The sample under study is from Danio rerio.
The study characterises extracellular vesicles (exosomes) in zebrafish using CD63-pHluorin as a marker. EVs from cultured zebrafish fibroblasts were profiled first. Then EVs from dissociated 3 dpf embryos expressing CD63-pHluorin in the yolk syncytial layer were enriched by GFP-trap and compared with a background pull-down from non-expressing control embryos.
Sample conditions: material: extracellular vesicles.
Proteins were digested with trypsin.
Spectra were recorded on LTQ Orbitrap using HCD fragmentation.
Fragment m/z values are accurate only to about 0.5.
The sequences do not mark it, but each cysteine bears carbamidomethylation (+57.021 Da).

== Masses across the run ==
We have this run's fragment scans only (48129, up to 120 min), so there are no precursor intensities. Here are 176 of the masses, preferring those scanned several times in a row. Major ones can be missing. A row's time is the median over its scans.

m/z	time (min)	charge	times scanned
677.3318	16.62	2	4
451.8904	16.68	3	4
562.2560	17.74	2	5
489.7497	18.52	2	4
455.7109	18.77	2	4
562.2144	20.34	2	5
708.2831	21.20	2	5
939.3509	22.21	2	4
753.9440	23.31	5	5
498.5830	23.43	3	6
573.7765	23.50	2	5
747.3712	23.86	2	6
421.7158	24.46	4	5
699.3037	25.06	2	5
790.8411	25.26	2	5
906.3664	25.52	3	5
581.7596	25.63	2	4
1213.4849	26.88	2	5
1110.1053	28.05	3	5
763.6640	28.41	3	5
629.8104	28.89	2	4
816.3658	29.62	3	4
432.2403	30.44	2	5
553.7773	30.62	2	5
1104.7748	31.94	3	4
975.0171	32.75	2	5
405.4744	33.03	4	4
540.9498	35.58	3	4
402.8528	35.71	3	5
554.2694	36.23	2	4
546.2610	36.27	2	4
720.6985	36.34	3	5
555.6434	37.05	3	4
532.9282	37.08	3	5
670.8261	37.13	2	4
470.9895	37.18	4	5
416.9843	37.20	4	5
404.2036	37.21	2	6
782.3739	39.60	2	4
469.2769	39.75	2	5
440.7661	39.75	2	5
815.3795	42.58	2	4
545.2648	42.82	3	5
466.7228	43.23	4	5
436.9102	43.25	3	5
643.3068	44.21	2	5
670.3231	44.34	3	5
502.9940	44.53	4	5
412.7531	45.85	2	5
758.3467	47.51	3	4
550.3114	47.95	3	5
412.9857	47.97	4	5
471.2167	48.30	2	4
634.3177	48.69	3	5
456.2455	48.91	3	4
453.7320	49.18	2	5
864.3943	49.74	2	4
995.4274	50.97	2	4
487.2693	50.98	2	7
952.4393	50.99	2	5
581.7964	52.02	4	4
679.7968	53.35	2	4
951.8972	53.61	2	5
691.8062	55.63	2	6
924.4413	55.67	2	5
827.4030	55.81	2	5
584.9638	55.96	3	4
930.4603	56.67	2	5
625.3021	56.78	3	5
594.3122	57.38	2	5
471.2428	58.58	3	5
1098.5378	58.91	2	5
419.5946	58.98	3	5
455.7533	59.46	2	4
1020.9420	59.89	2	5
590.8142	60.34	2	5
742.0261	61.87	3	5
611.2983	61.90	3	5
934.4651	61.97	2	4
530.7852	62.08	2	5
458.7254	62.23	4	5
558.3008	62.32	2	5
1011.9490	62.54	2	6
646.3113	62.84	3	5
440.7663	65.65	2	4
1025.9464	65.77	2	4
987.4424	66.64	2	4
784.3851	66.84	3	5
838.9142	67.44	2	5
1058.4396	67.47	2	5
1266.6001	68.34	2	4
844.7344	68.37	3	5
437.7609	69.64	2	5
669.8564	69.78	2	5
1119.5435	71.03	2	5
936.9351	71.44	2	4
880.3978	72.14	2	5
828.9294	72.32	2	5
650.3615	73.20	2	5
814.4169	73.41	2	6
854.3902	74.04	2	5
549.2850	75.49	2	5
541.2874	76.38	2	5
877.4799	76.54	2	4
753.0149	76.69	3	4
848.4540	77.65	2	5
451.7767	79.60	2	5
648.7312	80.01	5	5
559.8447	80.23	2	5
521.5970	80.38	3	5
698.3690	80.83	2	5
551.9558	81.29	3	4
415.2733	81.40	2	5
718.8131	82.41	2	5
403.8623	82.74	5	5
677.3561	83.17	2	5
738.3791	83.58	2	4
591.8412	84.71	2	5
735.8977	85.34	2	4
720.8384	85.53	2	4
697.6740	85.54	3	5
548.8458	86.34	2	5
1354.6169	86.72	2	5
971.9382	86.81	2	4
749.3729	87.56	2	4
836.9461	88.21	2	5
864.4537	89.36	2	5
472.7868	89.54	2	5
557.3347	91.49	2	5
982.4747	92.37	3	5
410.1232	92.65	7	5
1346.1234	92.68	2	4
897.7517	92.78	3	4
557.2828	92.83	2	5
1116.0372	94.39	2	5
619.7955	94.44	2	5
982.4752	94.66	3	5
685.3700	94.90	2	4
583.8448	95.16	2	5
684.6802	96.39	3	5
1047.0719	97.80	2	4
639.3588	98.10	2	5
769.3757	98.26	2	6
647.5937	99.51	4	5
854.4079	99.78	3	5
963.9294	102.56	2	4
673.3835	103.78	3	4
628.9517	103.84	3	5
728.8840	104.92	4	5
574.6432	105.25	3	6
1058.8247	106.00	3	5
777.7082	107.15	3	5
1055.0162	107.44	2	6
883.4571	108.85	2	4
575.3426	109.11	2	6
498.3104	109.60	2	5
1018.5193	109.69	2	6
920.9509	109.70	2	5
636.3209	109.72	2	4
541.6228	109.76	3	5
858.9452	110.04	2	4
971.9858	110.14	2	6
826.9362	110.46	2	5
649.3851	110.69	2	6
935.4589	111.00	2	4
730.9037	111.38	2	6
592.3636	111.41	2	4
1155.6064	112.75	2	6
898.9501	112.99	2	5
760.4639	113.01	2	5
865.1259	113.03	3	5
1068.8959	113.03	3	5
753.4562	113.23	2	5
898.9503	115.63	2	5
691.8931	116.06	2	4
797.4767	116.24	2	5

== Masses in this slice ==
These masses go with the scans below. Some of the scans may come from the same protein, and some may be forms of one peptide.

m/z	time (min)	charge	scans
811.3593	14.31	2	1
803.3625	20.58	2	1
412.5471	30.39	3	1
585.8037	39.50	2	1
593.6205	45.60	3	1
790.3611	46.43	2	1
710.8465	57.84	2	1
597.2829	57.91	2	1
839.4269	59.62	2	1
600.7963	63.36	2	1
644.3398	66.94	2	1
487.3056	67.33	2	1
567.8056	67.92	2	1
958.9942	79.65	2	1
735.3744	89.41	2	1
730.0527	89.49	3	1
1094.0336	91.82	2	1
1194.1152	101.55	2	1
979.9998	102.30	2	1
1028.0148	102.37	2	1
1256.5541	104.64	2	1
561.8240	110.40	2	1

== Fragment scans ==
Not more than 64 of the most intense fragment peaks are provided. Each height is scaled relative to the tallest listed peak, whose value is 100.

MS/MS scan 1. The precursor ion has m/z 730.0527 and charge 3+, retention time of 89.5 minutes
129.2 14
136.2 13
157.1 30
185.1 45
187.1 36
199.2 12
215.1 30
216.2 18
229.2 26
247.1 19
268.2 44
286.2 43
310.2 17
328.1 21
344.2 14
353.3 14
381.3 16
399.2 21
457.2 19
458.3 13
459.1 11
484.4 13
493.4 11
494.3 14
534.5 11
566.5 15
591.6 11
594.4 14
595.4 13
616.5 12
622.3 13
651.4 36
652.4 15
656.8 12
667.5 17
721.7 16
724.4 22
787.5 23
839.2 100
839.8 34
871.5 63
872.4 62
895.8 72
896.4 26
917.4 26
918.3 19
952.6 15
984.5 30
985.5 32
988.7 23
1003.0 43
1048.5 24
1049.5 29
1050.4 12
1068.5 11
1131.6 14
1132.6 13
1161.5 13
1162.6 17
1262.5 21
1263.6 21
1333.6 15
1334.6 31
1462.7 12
Peak labels:
* 157.1 = a2
* 185.1 = b2
* 247.1 = y4++
* 268.2 = b3-H2O
* 286.2 = b3
* 381.3 = b4-H2O
* 399.2 = b4
* 493.4 = y4
* 494.3 = b5-H2O
* 622.3 = y5
* 667.5 = y12++
* 724.4 = parent-H2O+++
* 839.2 = y15++
* 895.8 = y16++
* 917.4 = y8
* 918.3 = y8 isotope
* 1003.0 = y18++
* 1048.5 = y9
* 1161.5 = y10
* 1262.5 = y11
* 1263.6 = y11 isotope
* 1333.6 = y12
Sequences that fit: {"LATLLSQQATLMASHEAFQK": "99%"}

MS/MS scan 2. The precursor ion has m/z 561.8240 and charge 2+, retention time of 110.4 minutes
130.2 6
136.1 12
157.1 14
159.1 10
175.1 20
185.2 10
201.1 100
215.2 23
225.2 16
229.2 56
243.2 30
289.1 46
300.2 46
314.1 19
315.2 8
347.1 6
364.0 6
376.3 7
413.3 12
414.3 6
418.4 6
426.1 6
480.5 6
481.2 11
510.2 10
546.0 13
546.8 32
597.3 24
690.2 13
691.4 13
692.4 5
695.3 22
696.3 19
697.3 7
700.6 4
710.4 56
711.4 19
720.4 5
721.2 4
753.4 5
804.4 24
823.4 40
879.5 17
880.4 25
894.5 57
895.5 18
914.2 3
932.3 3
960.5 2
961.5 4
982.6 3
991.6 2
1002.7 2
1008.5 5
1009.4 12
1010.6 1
Peak labels:
* 130.2 = y1-NH3
* 136.1 = imm(Y)
* 201.1 = a2
* 229.2 = b2
* 300.2 = b3
* 413.3 = b4
* 510.2 = y4
* 597.3 = y5
* 710.4 = y6
* 711.4 = y6 isotope
* 823.4 = y7
* 894.5 = y8
* 895.5 = y8 isotope
Sequences that fit: {"DLALLSYISK": "98%"}

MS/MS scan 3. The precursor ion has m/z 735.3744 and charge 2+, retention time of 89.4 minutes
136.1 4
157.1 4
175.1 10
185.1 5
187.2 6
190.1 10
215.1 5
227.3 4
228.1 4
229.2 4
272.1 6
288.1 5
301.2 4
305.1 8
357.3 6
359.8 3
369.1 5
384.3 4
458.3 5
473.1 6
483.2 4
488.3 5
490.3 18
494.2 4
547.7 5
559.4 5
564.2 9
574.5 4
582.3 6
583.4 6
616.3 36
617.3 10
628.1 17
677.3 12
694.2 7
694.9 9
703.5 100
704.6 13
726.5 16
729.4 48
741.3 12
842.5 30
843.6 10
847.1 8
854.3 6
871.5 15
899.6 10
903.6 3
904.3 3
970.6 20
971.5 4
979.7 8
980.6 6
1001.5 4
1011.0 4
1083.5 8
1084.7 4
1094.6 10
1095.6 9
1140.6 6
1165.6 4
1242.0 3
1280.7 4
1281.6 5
Peak labels:
* 157.1 = y1-H2O
* 175.1 = y1
* 190.1 = b1
* 305.1 = b2
* 384.3 = y3-NH3
* 473.1 = b4-H2O
* 488.3 = y4
* 490.3 = y9++
* 559.4 = y5
* 583.4 = y11++
* 616.3 = y6
* 617.3 = y6 isotope
* 628.1 = b5
* 726.5 = parent-H2O++
* 729.4 = y7
* 741.3 = b6
* 842.5 = y8
* 843.6 = y8 isotope
* 854.3 = b7
* 979.7 = y9
* 980.6 = y9 isotope
* 1094.6 = y10
* 1280.7 = y12
Sequences that fit: {"(ac)-M(ox)DADHLLGASIIR": "99%"}

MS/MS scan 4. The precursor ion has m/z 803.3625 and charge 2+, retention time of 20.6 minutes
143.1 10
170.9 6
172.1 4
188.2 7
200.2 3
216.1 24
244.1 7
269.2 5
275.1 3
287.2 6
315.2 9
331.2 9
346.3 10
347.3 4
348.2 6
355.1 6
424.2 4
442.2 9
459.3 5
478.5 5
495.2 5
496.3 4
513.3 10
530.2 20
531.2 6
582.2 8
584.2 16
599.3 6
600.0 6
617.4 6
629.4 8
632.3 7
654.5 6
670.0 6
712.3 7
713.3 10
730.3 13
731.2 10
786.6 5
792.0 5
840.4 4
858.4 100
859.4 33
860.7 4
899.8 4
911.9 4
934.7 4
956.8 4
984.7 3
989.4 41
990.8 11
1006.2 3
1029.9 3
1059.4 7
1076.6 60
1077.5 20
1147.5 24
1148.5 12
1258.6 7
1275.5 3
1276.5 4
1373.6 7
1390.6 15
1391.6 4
Peak labels:
* 188.2 = a2
* 216.1 = b2
* 275.1 = y2
* 331.2 = b3
* 346.3 = y3
* 442.2 = b4-NH3
* 459.3 = b4
* 495.2 = y9++
* 513.3 = b5-NH3
* 530.2 = b5
* 531.2 = b5 isotope
* 599.3 = b6-H2O
* 617.4 = b6
* 632.3 = y6
* 730.3 = b7-H2O
* 840.4 = y8-H2O
* 858.4 = y8
* 859.4 = y8 isotope
* 989.4 = y9
* 1059.4 = y10-NH3
* 1076.6 = y10
* 1077.5 = y10 isotope
* 1147.5 = y11
* 1148.5 = y11 isotope
* 1258.6 = y12-NH3
* 1373.6 = y13-NH3
* 1390.6 = y13
* 1391.6 = y13 isotope
Sequences that fit: {"NTDQASMPENTAAQK": "99%"}

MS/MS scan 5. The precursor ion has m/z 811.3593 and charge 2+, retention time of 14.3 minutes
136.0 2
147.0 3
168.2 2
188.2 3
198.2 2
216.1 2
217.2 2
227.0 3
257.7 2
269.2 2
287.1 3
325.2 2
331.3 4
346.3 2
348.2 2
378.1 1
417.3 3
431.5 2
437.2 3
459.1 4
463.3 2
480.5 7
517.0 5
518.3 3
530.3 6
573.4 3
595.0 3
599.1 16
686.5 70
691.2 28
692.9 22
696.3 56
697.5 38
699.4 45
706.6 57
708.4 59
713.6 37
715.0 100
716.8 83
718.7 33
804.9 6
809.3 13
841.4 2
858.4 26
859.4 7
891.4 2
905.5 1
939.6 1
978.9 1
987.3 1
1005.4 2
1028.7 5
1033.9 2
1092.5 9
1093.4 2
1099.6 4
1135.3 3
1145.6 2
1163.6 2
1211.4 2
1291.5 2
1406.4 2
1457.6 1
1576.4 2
Relative to scan 4, the neutral mass is about 15.99 Da heavier. Recurring here: that scan's b2, b3, b4, b5, y3 and y8. Shifted by that mass: scan 4's y9 to 1005.4, y10 to 1092.5, y11 to 1163.6, y13 to 1406.4.
Peak labels:
* 147.0 = y1
* 188.2 = a2
* 216.1 = b2
* 331.3 = b3
* 346.3 = y3
* 417.3 = y4
* 459.1 = b4
* 518.3 = y5
* 530.3 = b5
* 573.4 = y11-H2O++
* 599.1 = b6-H2O
* 841.4 = y8-NH3
* 858.4 = y8
* 859.4 = y8 isotope
* 1005.4 = y9
* 1092.5 = y10
* 1093.4 = y10 isotope
* 1145.6 = y11-H2O
* 1163.6 = y11
* 1291.5 = y12
* 1406.4 = y13
* 1457.6 = b14-H2O
Sequences that fit: {"NTDQASM(ox)PENTAAQK": "90%"}

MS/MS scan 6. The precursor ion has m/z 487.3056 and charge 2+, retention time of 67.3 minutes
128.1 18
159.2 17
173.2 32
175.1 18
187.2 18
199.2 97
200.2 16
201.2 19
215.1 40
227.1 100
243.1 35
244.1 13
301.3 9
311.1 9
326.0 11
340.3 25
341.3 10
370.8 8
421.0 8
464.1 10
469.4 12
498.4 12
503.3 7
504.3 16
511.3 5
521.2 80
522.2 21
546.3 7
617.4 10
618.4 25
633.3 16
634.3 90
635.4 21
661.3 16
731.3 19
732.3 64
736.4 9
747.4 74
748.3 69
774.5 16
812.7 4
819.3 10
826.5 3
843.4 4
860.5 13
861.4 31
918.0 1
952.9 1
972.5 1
Peak labels:
* 175.1 = y1
* 199.2 = a2
* 227.1 = b2
* 340.3 = b3
* 464.1 = y4
* 503.3 = y5-H2O
* 504.3 = y5-NH3
* 521.2 = y5
* 522.2 = y5 isotope
* 634.3 = y6
* 635.4 = y6 isotope
* 747.4 = y7
* 843.4 = y8-NH3
* 860.5 = y8
Sequences that fit: {"LLILGTTSR": "50%", "LLIIGTTSR": "50%"}

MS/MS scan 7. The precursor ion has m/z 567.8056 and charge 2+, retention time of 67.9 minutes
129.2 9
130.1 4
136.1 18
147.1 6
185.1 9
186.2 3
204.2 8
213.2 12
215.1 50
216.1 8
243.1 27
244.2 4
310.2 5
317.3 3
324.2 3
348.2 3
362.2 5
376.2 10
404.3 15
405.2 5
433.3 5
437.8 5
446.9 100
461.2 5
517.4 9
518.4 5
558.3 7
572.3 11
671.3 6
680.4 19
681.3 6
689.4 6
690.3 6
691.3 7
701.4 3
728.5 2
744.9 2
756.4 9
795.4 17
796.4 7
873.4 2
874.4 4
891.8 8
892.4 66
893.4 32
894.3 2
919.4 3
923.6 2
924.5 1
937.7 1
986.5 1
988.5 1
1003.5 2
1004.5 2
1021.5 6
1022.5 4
Peak labels:
* 129.2 = y1-H2O
* 136.1 = imm(Y)
* 147.1 = y1
* 204.2 = y2
* 215.1 = a2
* 243.1 = b2
* 317.3 = y3
* 404.3 = y4
* 405.2 = y4 isotope
* 446.9 = y8++
* 517.4 = y5
* 680.4 = y6
* 681.3 = y6 isotope
* 795.4 = y7
* 796.4 = y7 isotope
* 874.4 = y8-H2O
* 892.4 = y8
* 893.4 = y8 isotope
* 988.5 = b9
* 1003.5 = y9-H2O
* 1004.5 = y9-NH3
* 1021.5 = y9
* 1022.5 = y9 isotope
Sequences that fit: {"LEPDYISLGK": "99%"}

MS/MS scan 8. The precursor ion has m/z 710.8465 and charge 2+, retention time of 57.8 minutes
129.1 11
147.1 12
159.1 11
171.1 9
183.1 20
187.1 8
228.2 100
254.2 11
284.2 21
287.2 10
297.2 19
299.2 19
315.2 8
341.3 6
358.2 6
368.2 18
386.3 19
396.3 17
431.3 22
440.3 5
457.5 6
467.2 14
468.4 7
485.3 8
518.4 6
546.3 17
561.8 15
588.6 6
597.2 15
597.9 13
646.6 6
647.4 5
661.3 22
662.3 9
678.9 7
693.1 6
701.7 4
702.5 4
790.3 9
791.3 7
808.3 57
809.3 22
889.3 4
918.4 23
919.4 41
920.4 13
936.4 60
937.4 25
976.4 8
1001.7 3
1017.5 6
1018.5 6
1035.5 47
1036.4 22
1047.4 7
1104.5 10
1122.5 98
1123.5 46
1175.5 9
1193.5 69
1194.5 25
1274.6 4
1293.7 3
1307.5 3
Peak labels:
* 129.1 = b2
* 147.1 = y1
* 228.2 = b3
* 284.2 = y2
* 299.2 = b4
* 358.2 = a5
* 368.2 = b5-H2O
* 386.3 = b5
* 431.3 = y3
* 467.2 = b6-H2O
* 485.3 = b6
* 518.4 = y8++
* 546.3 = y4
* 561.8 = y9++
* 597.2 = y10++
* 661.3 = y5
* 662.3 = y5 isotope
* 790.3 = y6-H2O
* 808.3 = y6
* 809.3 = y6 isotope
* 918.4 = y7-H2O
* 919.4 = y7-NH3
* 920.4 = y7-NH3 isotope
* 936.4 = y7
* 937.4 = y7 isotope
* 1017.5 = y8-H2O
* 1018.5 = y8-NH3
* 1035.5 = y8
* 1036.4 = y8 isotope
* 1104.5 = y9-H2O
* 1122.5 = y9
* 1123.5 = y9 isotope
* 1175.5 = y10-H2O
* 1193.5 = y10
* 1194.5 = y10 isotope
Sequences that fit: {"GAVASVQFDDFHK": "99%"}

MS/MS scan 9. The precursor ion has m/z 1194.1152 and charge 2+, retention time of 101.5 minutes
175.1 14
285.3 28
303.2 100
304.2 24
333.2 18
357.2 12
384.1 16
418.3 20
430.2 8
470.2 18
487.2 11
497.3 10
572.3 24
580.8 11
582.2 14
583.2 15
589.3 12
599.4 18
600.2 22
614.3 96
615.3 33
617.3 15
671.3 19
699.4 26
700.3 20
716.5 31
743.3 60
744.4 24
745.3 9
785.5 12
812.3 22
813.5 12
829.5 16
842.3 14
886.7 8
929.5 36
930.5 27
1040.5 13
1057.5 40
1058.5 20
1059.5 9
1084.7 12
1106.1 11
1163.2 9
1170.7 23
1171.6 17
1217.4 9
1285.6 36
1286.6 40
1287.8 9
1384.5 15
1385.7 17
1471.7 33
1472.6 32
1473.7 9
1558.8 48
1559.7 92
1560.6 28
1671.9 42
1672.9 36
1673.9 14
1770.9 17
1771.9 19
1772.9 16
Peak labels:
* 175.1 = y1
* 303.2 = y2
* 333.2 = b3
* 418.3 = y3
* 430.2 = b4-NH3
* 487.2 = b5-NH3
* 589.3 = a6
* 599.4 = b6-H2O
* 600.2 = b6-NH3
* 614.3 = y5
* 615.3 = y5 isotope
* 617.3 = b6
* 699.4 = b7-NH3
* 716.5 = b7
* 743.3 = y6
* 744.4 = y6 isotope
* 812.3 = b8-NH3
* 813.5 = b8-NH3 isotope
* 829.5 = b8
* 842.3 = y7
* 929.5 = y8
* 930.5 = y8 isotope
* 1040.5 = y9-NH3
* 1057.5 = y9
* 1058.5 = y9 isotope
* 1170.7 = y10
* 1171.6 = y10 isotope
* 1285.6 = y11
* 1471.7 = y13
* 1472.6 = y13 isotope
* 1558.8 = y14
* 1671.9 = y15
* 1672.9 = y15 isotope
* 1770.9 = y16
* 1771.9 = y16 isotope
Sequences that fit: {"FGQNGLVISSVDIQSVEPVDQR": "99%"}

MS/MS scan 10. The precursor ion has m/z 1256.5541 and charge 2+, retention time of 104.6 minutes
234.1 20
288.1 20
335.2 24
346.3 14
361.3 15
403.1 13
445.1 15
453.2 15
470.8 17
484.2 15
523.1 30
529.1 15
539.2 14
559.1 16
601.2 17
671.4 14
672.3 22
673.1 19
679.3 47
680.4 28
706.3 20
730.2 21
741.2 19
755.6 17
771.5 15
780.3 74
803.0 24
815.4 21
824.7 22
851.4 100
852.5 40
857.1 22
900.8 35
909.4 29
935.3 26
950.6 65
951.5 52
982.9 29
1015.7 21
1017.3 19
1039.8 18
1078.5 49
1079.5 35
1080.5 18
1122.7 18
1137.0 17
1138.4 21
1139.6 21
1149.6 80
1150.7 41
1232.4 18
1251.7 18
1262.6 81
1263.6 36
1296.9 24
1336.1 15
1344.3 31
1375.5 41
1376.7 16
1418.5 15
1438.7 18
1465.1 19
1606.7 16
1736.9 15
Peak labels:
* 234.1 = y2
* 288.1 = b3
* 335.2 = y3
* 403.1 = b4
* 559.1 = b6-H2O
* 679.3 = y6
* 706.3 = b7
* 780.3 = y7
* 803.0 = y15++
* 851.4 = y8
* 852.5 = y8 isotope
* 950.6 = y9
* 1078.5 = y10
* 1079.5 = y10 isotope
* 1149.6 = y11
* 1150.7 = y11 isotope
* 1232.4 = b12-H2O
* 1262.6 = y12
* 1263.6 = y12 isotope
* 1375.5 = y13
* 1376.7 = y13 isotope
Sequences that fit: {"GDDDSSEAMNDILAQVATNTETSK": "99%"}

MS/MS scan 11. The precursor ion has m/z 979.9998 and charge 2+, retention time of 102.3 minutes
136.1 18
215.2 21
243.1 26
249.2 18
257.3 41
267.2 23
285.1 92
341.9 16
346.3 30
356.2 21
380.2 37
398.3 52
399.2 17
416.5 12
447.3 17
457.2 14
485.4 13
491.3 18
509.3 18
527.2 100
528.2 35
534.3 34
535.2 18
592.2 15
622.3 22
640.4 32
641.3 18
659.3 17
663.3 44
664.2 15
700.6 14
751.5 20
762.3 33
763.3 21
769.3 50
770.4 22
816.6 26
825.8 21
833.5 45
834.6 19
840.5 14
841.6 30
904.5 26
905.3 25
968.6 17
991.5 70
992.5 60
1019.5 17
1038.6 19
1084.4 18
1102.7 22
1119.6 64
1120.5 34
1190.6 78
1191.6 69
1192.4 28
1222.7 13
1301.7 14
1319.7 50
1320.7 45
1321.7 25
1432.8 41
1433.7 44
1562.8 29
Peak labels:
* 257.3 = a2
* 267.2 = b2-H2O
* 285.1 = b2
* 346.3 = y4
* 380.2 = b3-H2O
* 398.3 = b3
* 399.2 = b3 isotope
* 447.3 = y5
* 509.3 = b4-H2O
* 527.2 = b4
* 528.2 = b4 isotope
* 534.3 = y6
* 622.3 = b5-H2O
* 640.4 = b5
* 641.3 = b5 isotope
* 663.3 = y7
* 664.2 = y7 isotope
* 751.5 = b6-H2O
* 762.3 = y8
* 763.3 = y8 isotope
* 769.3 = b6
* 770.4 = b6 isotope
* 833.5 = y9
* 834.6 = y9 isotope
* 840.5 = b7
* 904.5 = y10
* 968.6 = b8
* 991.5 = y11
* 1038.6 = b9-NH3
* 1119.6 = y12
* 1120.5 = y12 isotope
* 1190.6 = y13
* 1191.6 = y13 isotope
* 1301.7 = y14-H2O
* 1319.7 = y14
* 1320.7 = y14 isotope
* 1432.8 = y15
* 1433.7 = y15 isotope
Sequences that fit: {"(ac)-ELLELEAQSAAVESTGAAK": "55%", "other": "45%"}

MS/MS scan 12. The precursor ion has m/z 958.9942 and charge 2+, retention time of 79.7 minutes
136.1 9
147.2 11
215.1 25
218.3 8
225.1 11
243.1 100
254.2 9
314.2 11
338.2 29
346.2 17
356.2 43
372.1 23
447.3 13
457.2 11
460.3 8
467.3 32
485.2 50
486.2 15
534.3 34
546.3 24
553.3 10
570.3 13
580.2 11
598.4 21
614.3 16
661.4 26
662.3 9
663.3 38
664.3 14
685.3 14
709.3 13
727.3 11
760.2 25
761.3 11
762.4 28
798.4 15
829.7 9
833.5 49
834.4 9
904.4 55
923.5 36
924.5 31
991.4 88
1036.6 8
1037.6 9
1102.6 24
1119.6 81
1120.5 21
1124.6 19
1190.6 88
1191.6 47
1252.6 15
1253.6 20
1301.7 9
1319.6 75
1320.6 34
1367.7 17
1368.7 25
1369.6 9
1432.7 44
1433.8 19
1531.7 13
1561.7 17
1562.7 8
Peak labels:
* 147.2 = y1
* 215.1 = a2
* 218.3 = y2
* 225.1 = b2-H2O
* 243.1 = b2
* 338.2 = b3-H2O
* 346.2 = y4
* 356.2 = b3
* 447.3 = y5
* 457.2 = a4
* 467.3 = b4-H2O
* 485.2 = b4
* 486.2 = b4 isotope
* 534.3 = y6
* 570.3 = a5
* 598.4 = b5
* 663.3 = y7
* 664.3 = y7 isotope
* 709.3 = b6-H2O
* 727.3 = b6
* 762.4 = y8
* 798.4 = b7
* 833.5 = y9
* 834.4 = y9 isotope
* 904.4 = y10
* 991.4 = y11
* 1119.6 = y12
* 1120.5 = y12 isotope
* 1190.6 = y13
* 1191.6 = y13 isotope
* 1319.6 = y14
* 1320.6 = y14 isotope
* 1432.7 = y15
* 1433.8 = y15 isotope
* 1561.7 = y16
* 1562.7 = y16 isotope
Sequences that fit: {"ELLELEAQSAAVESTGAAK": "99%"}

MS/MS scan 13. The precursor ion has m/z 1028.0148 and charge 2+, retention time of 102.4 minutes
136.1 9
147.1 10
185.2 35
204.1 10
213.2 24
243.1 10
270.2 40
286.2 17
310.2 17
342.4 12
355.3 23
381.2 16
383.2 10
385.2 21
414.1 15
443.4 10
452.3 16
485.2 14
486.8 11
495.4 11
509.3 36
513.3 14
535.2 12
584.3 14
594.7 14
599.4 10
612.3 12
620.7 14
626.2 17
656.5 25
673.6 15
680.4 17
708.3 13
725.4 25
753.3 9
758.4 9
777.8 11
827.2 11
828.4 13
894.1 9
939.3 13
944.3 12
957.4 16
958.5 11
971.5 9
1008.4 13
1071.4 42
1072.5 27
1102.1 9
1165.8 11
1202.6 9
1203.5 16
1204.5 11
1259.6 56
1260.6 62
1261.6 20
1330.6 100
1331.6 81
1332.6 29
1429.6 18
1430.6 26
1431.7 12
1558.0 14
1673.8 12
Peak labels:
* 136.1 = imm(Y)
* 147.1 = y1
* 185.2 = a2
* 213.2 = b2
* 270.2 = b3
* 310.2 = y2
* 355.3 = a4
* 381.2 = y3
* 383.2 = b4
* 452.3 = y4
* 509.3 = y5
* 626.2 = b6
* 656.5 = y6
* 708.3 = b7-NH3
* 725.4 = b7
* 828.4 = y8
* 957.4 = y9
* 958.5 = y9 isotope
* 971.5 = y19++
* 1071.4 = y10
* 1072.5 = y10 isotope
* 1202.6 = y11
* 1259.6 = y12
* 1330.6 = y13
* 1331.6 = y13 isotope
* 1429.6 = y14
Sequences that fit: {"IVGLDQVAGMNETAFGAAYK": "99%"}

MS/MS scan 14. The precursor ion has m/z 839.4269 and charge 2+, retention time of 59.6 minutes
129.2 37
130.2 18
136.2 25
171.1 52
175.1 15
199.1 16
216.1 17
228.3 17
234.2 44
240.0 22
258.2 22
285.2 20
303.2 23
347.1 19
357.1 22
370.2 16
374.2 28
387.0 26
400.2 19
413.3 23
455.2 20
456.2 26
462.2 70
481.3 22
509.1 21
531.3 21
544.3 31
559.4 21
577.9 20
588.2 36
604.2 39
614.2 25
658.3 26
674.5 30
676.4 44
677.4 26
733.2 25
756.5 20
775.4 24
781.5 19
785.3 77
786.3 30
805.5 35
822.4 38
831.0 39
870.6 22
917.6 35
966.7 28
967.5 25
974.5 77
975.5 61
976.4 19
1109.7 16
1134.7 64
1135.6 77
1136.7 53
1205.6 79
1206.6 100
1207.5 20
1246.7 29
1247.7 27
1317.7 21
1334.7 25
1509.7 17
Peak labels:
* 129.2 = y1-H2O
* 171.1 = b2
* 216.1 = y2-H2O
* 234.2 = y2
* 258.2 = b3
* 347.1 = y3
* 455.2 = b5-H2O
* 456.2 = b5-NH3
* 462.2 = y4
* 544.3 = b6
* 658.3 = y6-H2O or y12-H2O++
* 676.4 = y6
* 917.6 = y8
* 974.5 = y9
* 975.5 = y9 isotope
* 1134.7 = y10
* 1205.6 = y11
Sequences that fit: {"VASSQACGLQTIDISK": "99%"}

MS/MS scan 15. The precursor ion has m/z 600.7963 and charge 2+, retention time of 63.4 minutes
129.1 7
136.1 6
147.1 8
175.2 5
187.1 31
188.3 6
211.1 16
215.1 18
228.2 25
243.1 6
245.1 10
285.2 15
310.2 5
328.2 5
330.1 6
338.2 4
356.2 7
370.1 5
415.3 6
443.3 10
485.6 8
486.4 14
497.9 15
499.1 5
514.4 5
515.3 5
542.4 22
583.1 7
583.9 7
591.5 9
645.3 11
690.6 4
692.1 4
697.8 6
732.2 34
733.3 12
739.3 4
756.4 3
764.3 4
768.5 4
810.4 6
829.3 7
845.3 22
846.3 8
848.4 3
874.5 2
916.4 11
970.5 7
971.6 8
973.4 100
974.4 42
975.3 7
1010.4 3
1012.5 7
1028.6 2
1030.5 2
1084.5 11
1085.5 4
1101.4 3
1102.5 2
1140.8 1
Peak labels:
* 136.1 = imm(Y)
* 175.2 = y1
* 211.1 = b2-NH3
* 228.2 = b2
* 285.2 = b3
* 328.2 = a4
* 356.2 = b4
* 542.4 = y9-H2O++
* 645.3 = y4
* 732.2 = y5
* 733.3 = y5 isotope
* 845.3 = y6
* 916.4 = y7
* 973.4 = y8
* 974.4 = y8 isotope
* 1084.5 = y9-NH3
* 1085.5 = y9-NH3 isotope
* 1101.4 = y9
* 1102.5 = y9 isotope
Sequences that fit: {"VQGALSFCYR": "99%"}

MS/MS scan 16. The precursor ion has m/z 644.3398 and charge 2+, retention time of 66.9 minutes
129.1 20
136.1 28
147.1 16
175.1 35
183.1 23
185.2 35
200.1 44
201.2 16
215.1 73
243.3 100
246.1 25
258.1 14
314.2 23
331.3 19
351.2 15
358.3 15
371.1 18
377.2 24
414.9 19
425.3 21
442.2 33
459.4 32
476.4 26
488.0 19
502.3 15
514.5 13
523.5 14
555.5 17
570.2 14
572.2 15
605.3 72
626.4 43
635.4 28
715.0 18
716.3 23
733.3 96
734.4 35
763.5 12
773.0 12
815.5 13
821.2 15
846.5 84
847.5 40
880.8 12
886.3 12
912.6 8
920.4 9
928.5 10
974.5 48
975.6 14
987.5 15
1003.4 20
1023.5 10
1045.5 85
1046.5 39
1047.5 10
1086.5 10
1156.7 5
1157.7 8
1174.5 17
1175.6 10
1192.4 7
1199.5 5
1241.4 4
Peak labels:
* 175.1 = y1
* 215.1 = a2
* 243.3 = b2
* 246.1 = y2
* 314.2 = b3
* 377.2 = y3
* 414.9 = y7-H2O++
* 425.3 = b4-NH3
* 442.2 = b4
* 476.4 = y4
* 488.0 = y8++
* 514.5 = y9-H2O++
* 523.5 = y9++
* 605.3 = y5
* 635.4 = parent-H2O++
* 733.3 = y6
* 734.4 = y6 isotope
* 846.5 = y7
* 847.5 = y7 isotope
* 974.5 = y8
* 975.6 = y8 isotope
* 1045.5 = y9
* 1046.5 = y9 isotope
* 1156.7 = y10-H2O
* 1174.5 = y10
* 1175.6 = y10 isotope
Sequences that fit: {"LEAQLQEVMAR": "99%"}

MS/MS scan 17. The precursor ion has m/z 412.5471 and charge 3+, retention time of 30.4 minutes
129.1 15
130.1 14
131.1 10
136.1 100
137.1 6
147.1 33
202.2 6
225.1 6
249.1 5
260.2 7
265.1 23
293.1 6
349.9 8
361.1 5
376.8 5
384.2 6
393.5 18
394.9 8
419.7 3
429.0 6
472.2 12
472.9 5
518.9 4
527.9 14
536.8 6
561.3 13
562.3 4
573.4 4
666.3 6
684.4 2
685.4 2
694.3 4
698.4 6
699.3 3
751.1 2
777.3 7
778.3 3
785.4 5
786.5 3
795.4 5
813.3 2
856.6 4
Peak labels:
* 129.1 = y1-H2O
* 136.1 = imm(Y)
* 147.1 = y1
* 260.2 = y2
* 265.1 = a2
* 293.1 = b2
* 349.9 = y6++
* 393.5 = y7++
* 472.2 = y9++
* 527.9 = y10-H2O++
* 561.3 = y5
* 562.3 = y5 isotope
* 698.4 = y6
* 699.3 = y6 isotope
* 785.4 = y7
* 786.5 = y7 isotope
* 856.6 = y8
Sequences that fit: {"YESASHSLTIK": "99%"}

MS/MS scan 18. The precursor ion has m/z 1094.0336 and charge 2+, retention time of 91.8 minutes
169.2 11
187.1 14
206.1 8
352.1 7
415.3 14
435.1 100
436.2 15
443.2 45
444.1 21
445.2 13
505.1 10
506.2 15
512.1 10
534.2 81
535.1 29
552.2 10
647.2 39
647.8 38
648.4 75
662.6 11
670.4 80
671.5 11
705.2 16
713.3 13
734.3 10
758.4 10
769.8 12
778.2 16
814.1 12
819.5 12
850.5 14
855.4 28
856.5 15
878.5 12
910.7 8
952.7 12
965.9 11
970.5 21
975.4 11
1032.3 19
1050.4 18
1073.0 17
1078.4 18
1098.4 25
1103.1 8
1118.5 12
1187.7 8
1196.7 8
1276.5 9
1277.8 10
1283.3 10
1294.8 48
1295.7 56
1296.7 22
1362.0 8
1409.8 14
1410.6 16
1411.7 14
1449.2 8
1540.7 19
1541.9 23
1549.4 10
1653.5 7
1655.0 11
Peak labels:
* 435.1 = b3
* 436.2 = b3 isotope
* 506.2 = a4
* 534.2 = b4
* 535.1 = b4 isotope
* 647.2 = b5
* 647.8 = y13++
* 670.4 = y6
* 671.5 = y6 isotope
* 705.2 = y14++
* 778.2 = b6
* 855.4 = y8
* 856.5 = y8 isotope
* 970.5 = y9
* 1098.4 = y11
* 1118.5 = a10
* 1294.8 = y13
* 1409.8 = y14
* 1540.7 = y15
Sequences that fit: {"(pyro)-QYCVIMDPVGADGKPQLGQK": "99%"}

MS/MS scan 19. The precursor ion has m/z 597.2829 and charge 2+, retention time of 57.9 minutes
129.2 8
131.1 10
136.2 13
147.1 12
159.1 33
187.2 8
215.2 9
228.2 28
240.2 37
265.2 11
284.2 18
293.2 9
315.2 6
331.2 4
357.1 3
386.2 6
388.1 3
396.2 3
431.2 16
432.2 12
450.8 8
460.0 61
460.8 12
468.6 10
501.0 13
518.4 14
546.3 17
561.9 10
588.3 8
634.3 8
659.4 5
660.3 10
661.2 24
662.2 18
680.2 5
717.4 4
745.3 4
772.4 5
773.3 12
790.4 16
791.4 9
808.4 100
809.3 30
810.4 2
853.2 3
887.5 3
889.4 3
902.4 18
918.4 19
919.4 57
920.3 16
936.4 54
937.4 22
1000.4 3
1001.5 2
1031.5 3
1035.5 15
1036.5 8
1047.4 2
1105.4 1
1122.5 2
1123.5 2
Compared with scan 8, this peptide measures about 227.13 Da lighter. The peaks in common include that scan's y4, y5, y6, y7, y8, y8++, y9 and y9++. Shifted by that mass: that scan's b5 to 159.1 (b2 here).
Peak labels:
* 129.2 = y1-H2O
* 131.1 = a2
* 147.1 = y1
* 159.1 = b2
* 240.2 = b3-H2O
* 284.2 = y2
* 331.2 = y5++
* 386.2 = b4
* 431.2 = y3
* 518.4 = y8++
* 546.3 = y4
* 561.9 = y9++
* 588.3 = parent-H2O++
* 661.2 = y5
* 745.3 = b7-H2O
* 790.4 = y6-H2O
* 808.4 = y6
* 809.3 = y6 isotope
* 918.4 = y7-H2O
* 936.4 = y7
* 937.4 = y7 isotope
* 1035.5 = y8
* 1036.5 = y8 isotope
* 1047.4 = b9
* 1105.4 = y9-NH3
* 1122.5 = y9
* 1123.5 = y9 isotope
Sequences that fit: {"ASVQFDDFHK": "99%"}

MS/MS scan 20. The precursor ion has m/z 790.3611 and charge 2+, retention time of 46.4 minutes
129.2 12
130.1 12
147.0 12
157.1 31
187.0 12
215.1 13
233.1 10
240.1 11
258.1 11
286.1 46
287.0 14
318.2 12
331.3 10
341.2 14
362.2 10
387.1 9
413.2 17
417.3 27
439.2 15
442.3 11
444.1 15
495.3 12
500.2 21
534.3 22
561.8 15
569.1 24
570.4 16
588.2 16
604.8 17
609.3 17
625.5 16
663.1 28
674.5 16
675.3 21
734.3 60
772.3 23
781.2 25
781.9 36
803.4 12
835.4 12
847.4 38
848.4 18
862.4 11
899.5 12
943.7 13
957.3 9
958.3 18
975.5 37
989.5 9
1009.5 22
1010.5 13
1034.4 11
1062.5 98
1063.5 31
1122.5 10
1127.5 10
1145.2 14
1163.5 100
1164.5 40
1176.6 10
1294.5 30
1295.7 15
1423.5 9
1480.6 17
Peak labels:
* 129.2 = a2 or y1-H2O
* 130.1 = y1-NH3
* 147.0 = y1
* 157.1 = b2
* 258.1 = a3 or y2-H2O
* 286.1 = b3
* 387.1 = y3-H2O
* 417.3 = b4
* 500.2 = b5-H2O
* 534.3 = y4
* 663.1 = y5
* 734.3 = y6
* 781.2 = parent-H2O++
* 847.4 = y7
* 848.4 = y7 isotope
* 899.5 = b9-H2O
* 975.5 = y8
* 1062.5 = y9
* 1063.5 = y9 isotope
* 1163.5 = y10
* 1164.5 = y10 isotope
* 1294.5 = y11
* 1295.7 = y11 isotope
* 1423.5 = y12
* 1480.6 = y13
Sequences that fit: {"VGEMTSQLAEEEEK": "99%"}

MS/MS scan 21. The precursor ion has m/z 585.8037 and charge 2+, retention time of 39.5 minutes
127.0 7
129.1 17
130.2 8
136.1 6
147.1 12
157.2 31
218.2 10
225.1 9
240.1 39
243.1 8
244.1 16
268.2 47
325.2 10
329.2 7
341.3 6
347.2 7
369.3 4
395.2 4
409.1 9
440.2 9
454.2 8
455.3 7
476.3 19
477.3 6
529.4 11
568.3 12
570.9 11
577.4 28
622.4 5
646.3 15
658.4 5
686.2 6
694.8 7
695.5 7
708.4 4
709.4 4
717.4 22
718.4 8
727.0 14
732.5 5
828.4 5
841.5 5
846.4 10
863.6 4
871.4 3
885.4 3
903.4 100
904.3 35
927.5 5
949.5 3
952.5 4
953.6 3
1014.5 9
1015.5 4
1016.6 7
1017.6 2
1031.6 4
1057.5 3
Peak labels:
* 129.1 = y1-H2O
* 147.1 = y1
* 218.2 = y2
* 240.1 = a2
* 268.2 = b2
* 325.2 = b3
* 329.2 = y3-H2O
* 347.2 = y3
* 454.2 = b4
* 476.3 = y4
* 477.3 = y4 isotope
* 646.3 = y6
* 695.5 = b7
* 717.4 = y7
* 718.4 = y7 isotope
* 828.4 = y8-H2O
* 846.4 = y8
* 885.4 = y9-H2O
* 903.4 = y9
* 904.3 = y9 isotope
* 1014.5 = y10-NH3
* 1015.5 = y10-NH3 isotope
* 1031.6 = y10
Sequences that fit: {"(+26)-IQGEAAVEEAK": "85%", "other": "15%"}

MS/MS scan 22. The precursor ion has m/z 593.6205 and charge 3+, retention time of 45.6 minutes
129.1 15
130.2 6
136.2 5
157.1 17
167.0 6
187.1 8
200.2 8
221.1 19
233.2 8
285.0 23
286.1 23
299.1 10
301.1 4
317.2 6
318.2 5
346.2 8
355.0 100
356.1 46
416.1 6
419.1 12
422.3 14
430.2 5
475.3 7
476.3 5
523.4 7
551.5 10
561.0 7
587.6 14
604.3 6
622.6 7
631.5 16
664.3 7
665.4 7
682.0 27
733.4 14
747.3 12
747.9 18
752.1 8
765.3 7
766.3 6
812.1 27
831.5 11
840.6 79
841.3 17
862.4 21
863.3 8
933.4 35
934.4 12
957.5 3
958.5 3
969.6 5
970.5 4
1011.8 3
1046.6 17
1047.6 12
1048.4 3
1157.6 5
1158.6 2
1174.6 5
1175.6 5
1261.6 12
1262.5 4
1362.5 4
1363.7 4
Against scan 20, the neutral mass is about 199.13 Da heavier. Shared peaks include that scan's b2 and b3. Moved by the same mass: that scan's y1 to 346.2 (y3 here), y4 to 733.4 (y6 here), y5 to 862.4 (y7 here), y6 to 933.4 (y8 here), y8 to 1174.6 (y10 here).
Peak labels:
* 129.1 = a2 or y1-H2O
* 157.1 = b2
* 200.2 = y2-H2O or b4-H2O++
* 286.1 = b3
* 346.2 = y3
* 475.3 = y4
* 604.3 = y5
* 631.5 = y11++
* 682.0 = y12++
* 733.4 = y6
* 747.3 = y13++
* 812.1 = y14++
* 831.5 = y15-H2O++
* 840.6 = y15++
* 862.4 = y7
* 863.3 = y7 isotope
* 933.4 = y8
* 934.4 = y8 isotope
* 1046.6 = y9 or b10
* 1174.6 = y10
* 1175.6 = b11
* 1261.6 = y11
* 1262.5 = y11 isotope
* 1362.5 = y12
* 1363.7 = y12 isotope
Sequences that fit: {"VGEMTSQLAEEEEKAK": "99%"}

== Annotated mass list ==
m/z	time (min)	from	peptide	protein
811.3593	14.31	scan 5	NTDQASM(ox)PENTAAQK	myh10
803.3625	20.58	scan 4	NTDQASMPENTAAQK	myh10
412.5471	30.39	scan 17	YESASHSLTIK	pdia4
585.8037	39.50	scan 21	(+26)-IQGEAAVEEAK	mvp
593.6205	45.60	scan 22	VGEMTSQLAEEEEKAK	myh10
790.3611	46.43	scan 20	VGEMTSQLAEEEEK	myh10
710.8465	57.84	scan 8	GAVASVQFDDFHK	mvp
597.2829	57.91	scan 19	ASVQFDDFHK	mvp
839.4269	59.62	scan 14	VASSQACGLQTIDISK	adpgk
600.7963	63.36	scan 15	VQGALSFCYR	nots
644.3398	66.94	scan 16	LEAQLQEVMAR	myh10
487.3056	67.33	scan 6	LLILGTTSR (I or L uncertain)	nsfb
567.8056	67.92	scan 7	LEPDYISLGK	pdia4
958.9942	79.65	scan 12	ELLELEAQSAAVESTGAAK	mvp
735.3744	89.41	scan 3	(ac)-M(ox)DADHLLGASIIR	mvp
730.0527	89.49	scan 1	LATLLSQQATLMASHEAFQK	bcap31
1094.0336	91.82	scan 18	(pyro)-QYCVIMDPVGADGKPQLGQK	mvp
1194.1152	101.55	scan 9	FGQNGLVISSVDIQSVEPVDQR	mvp
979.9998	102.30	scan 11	(ac)-ELLELEAQSAAVESTGAAK (uncertain)	mvp, if the peptide is right
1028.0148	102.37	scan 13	IVGLDQVAGMNETAFGAAYK	myh10
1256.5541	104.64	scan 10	GDDDSSEAMNDILAQVATNTETSK	ap1g1
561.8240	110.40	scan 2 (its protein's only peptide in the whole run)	DLALLSYISK	nol9 (rests on one peptide)

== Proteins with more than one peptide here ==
- Scans 3, 8, 9, 12, 18, 19 and 21: 7 peptides of Major vault protein (mvp, Q6P3L0). These scans cover residues 1-13, 284-303, 595-607, 632-653, 709-727 and 739-749 of its 863 residues. Scan 11 may belong here too.
- Scans 4, 5, 13, 16, 20 and 22: 5 peptides of Myosin-10 isoform X1 (myh10, A0A8M3BA62). These scans cover residues 385-399, 666-685, 1049-1064 and 1298-1308 of its 2014 residues.
- Scans 7 and 17: 2 peptides of Protein disulfide-isomerase A4 (pdia4, Q1ECX9). These scans cover residues 364-374 and 558-567 of its 642 residues.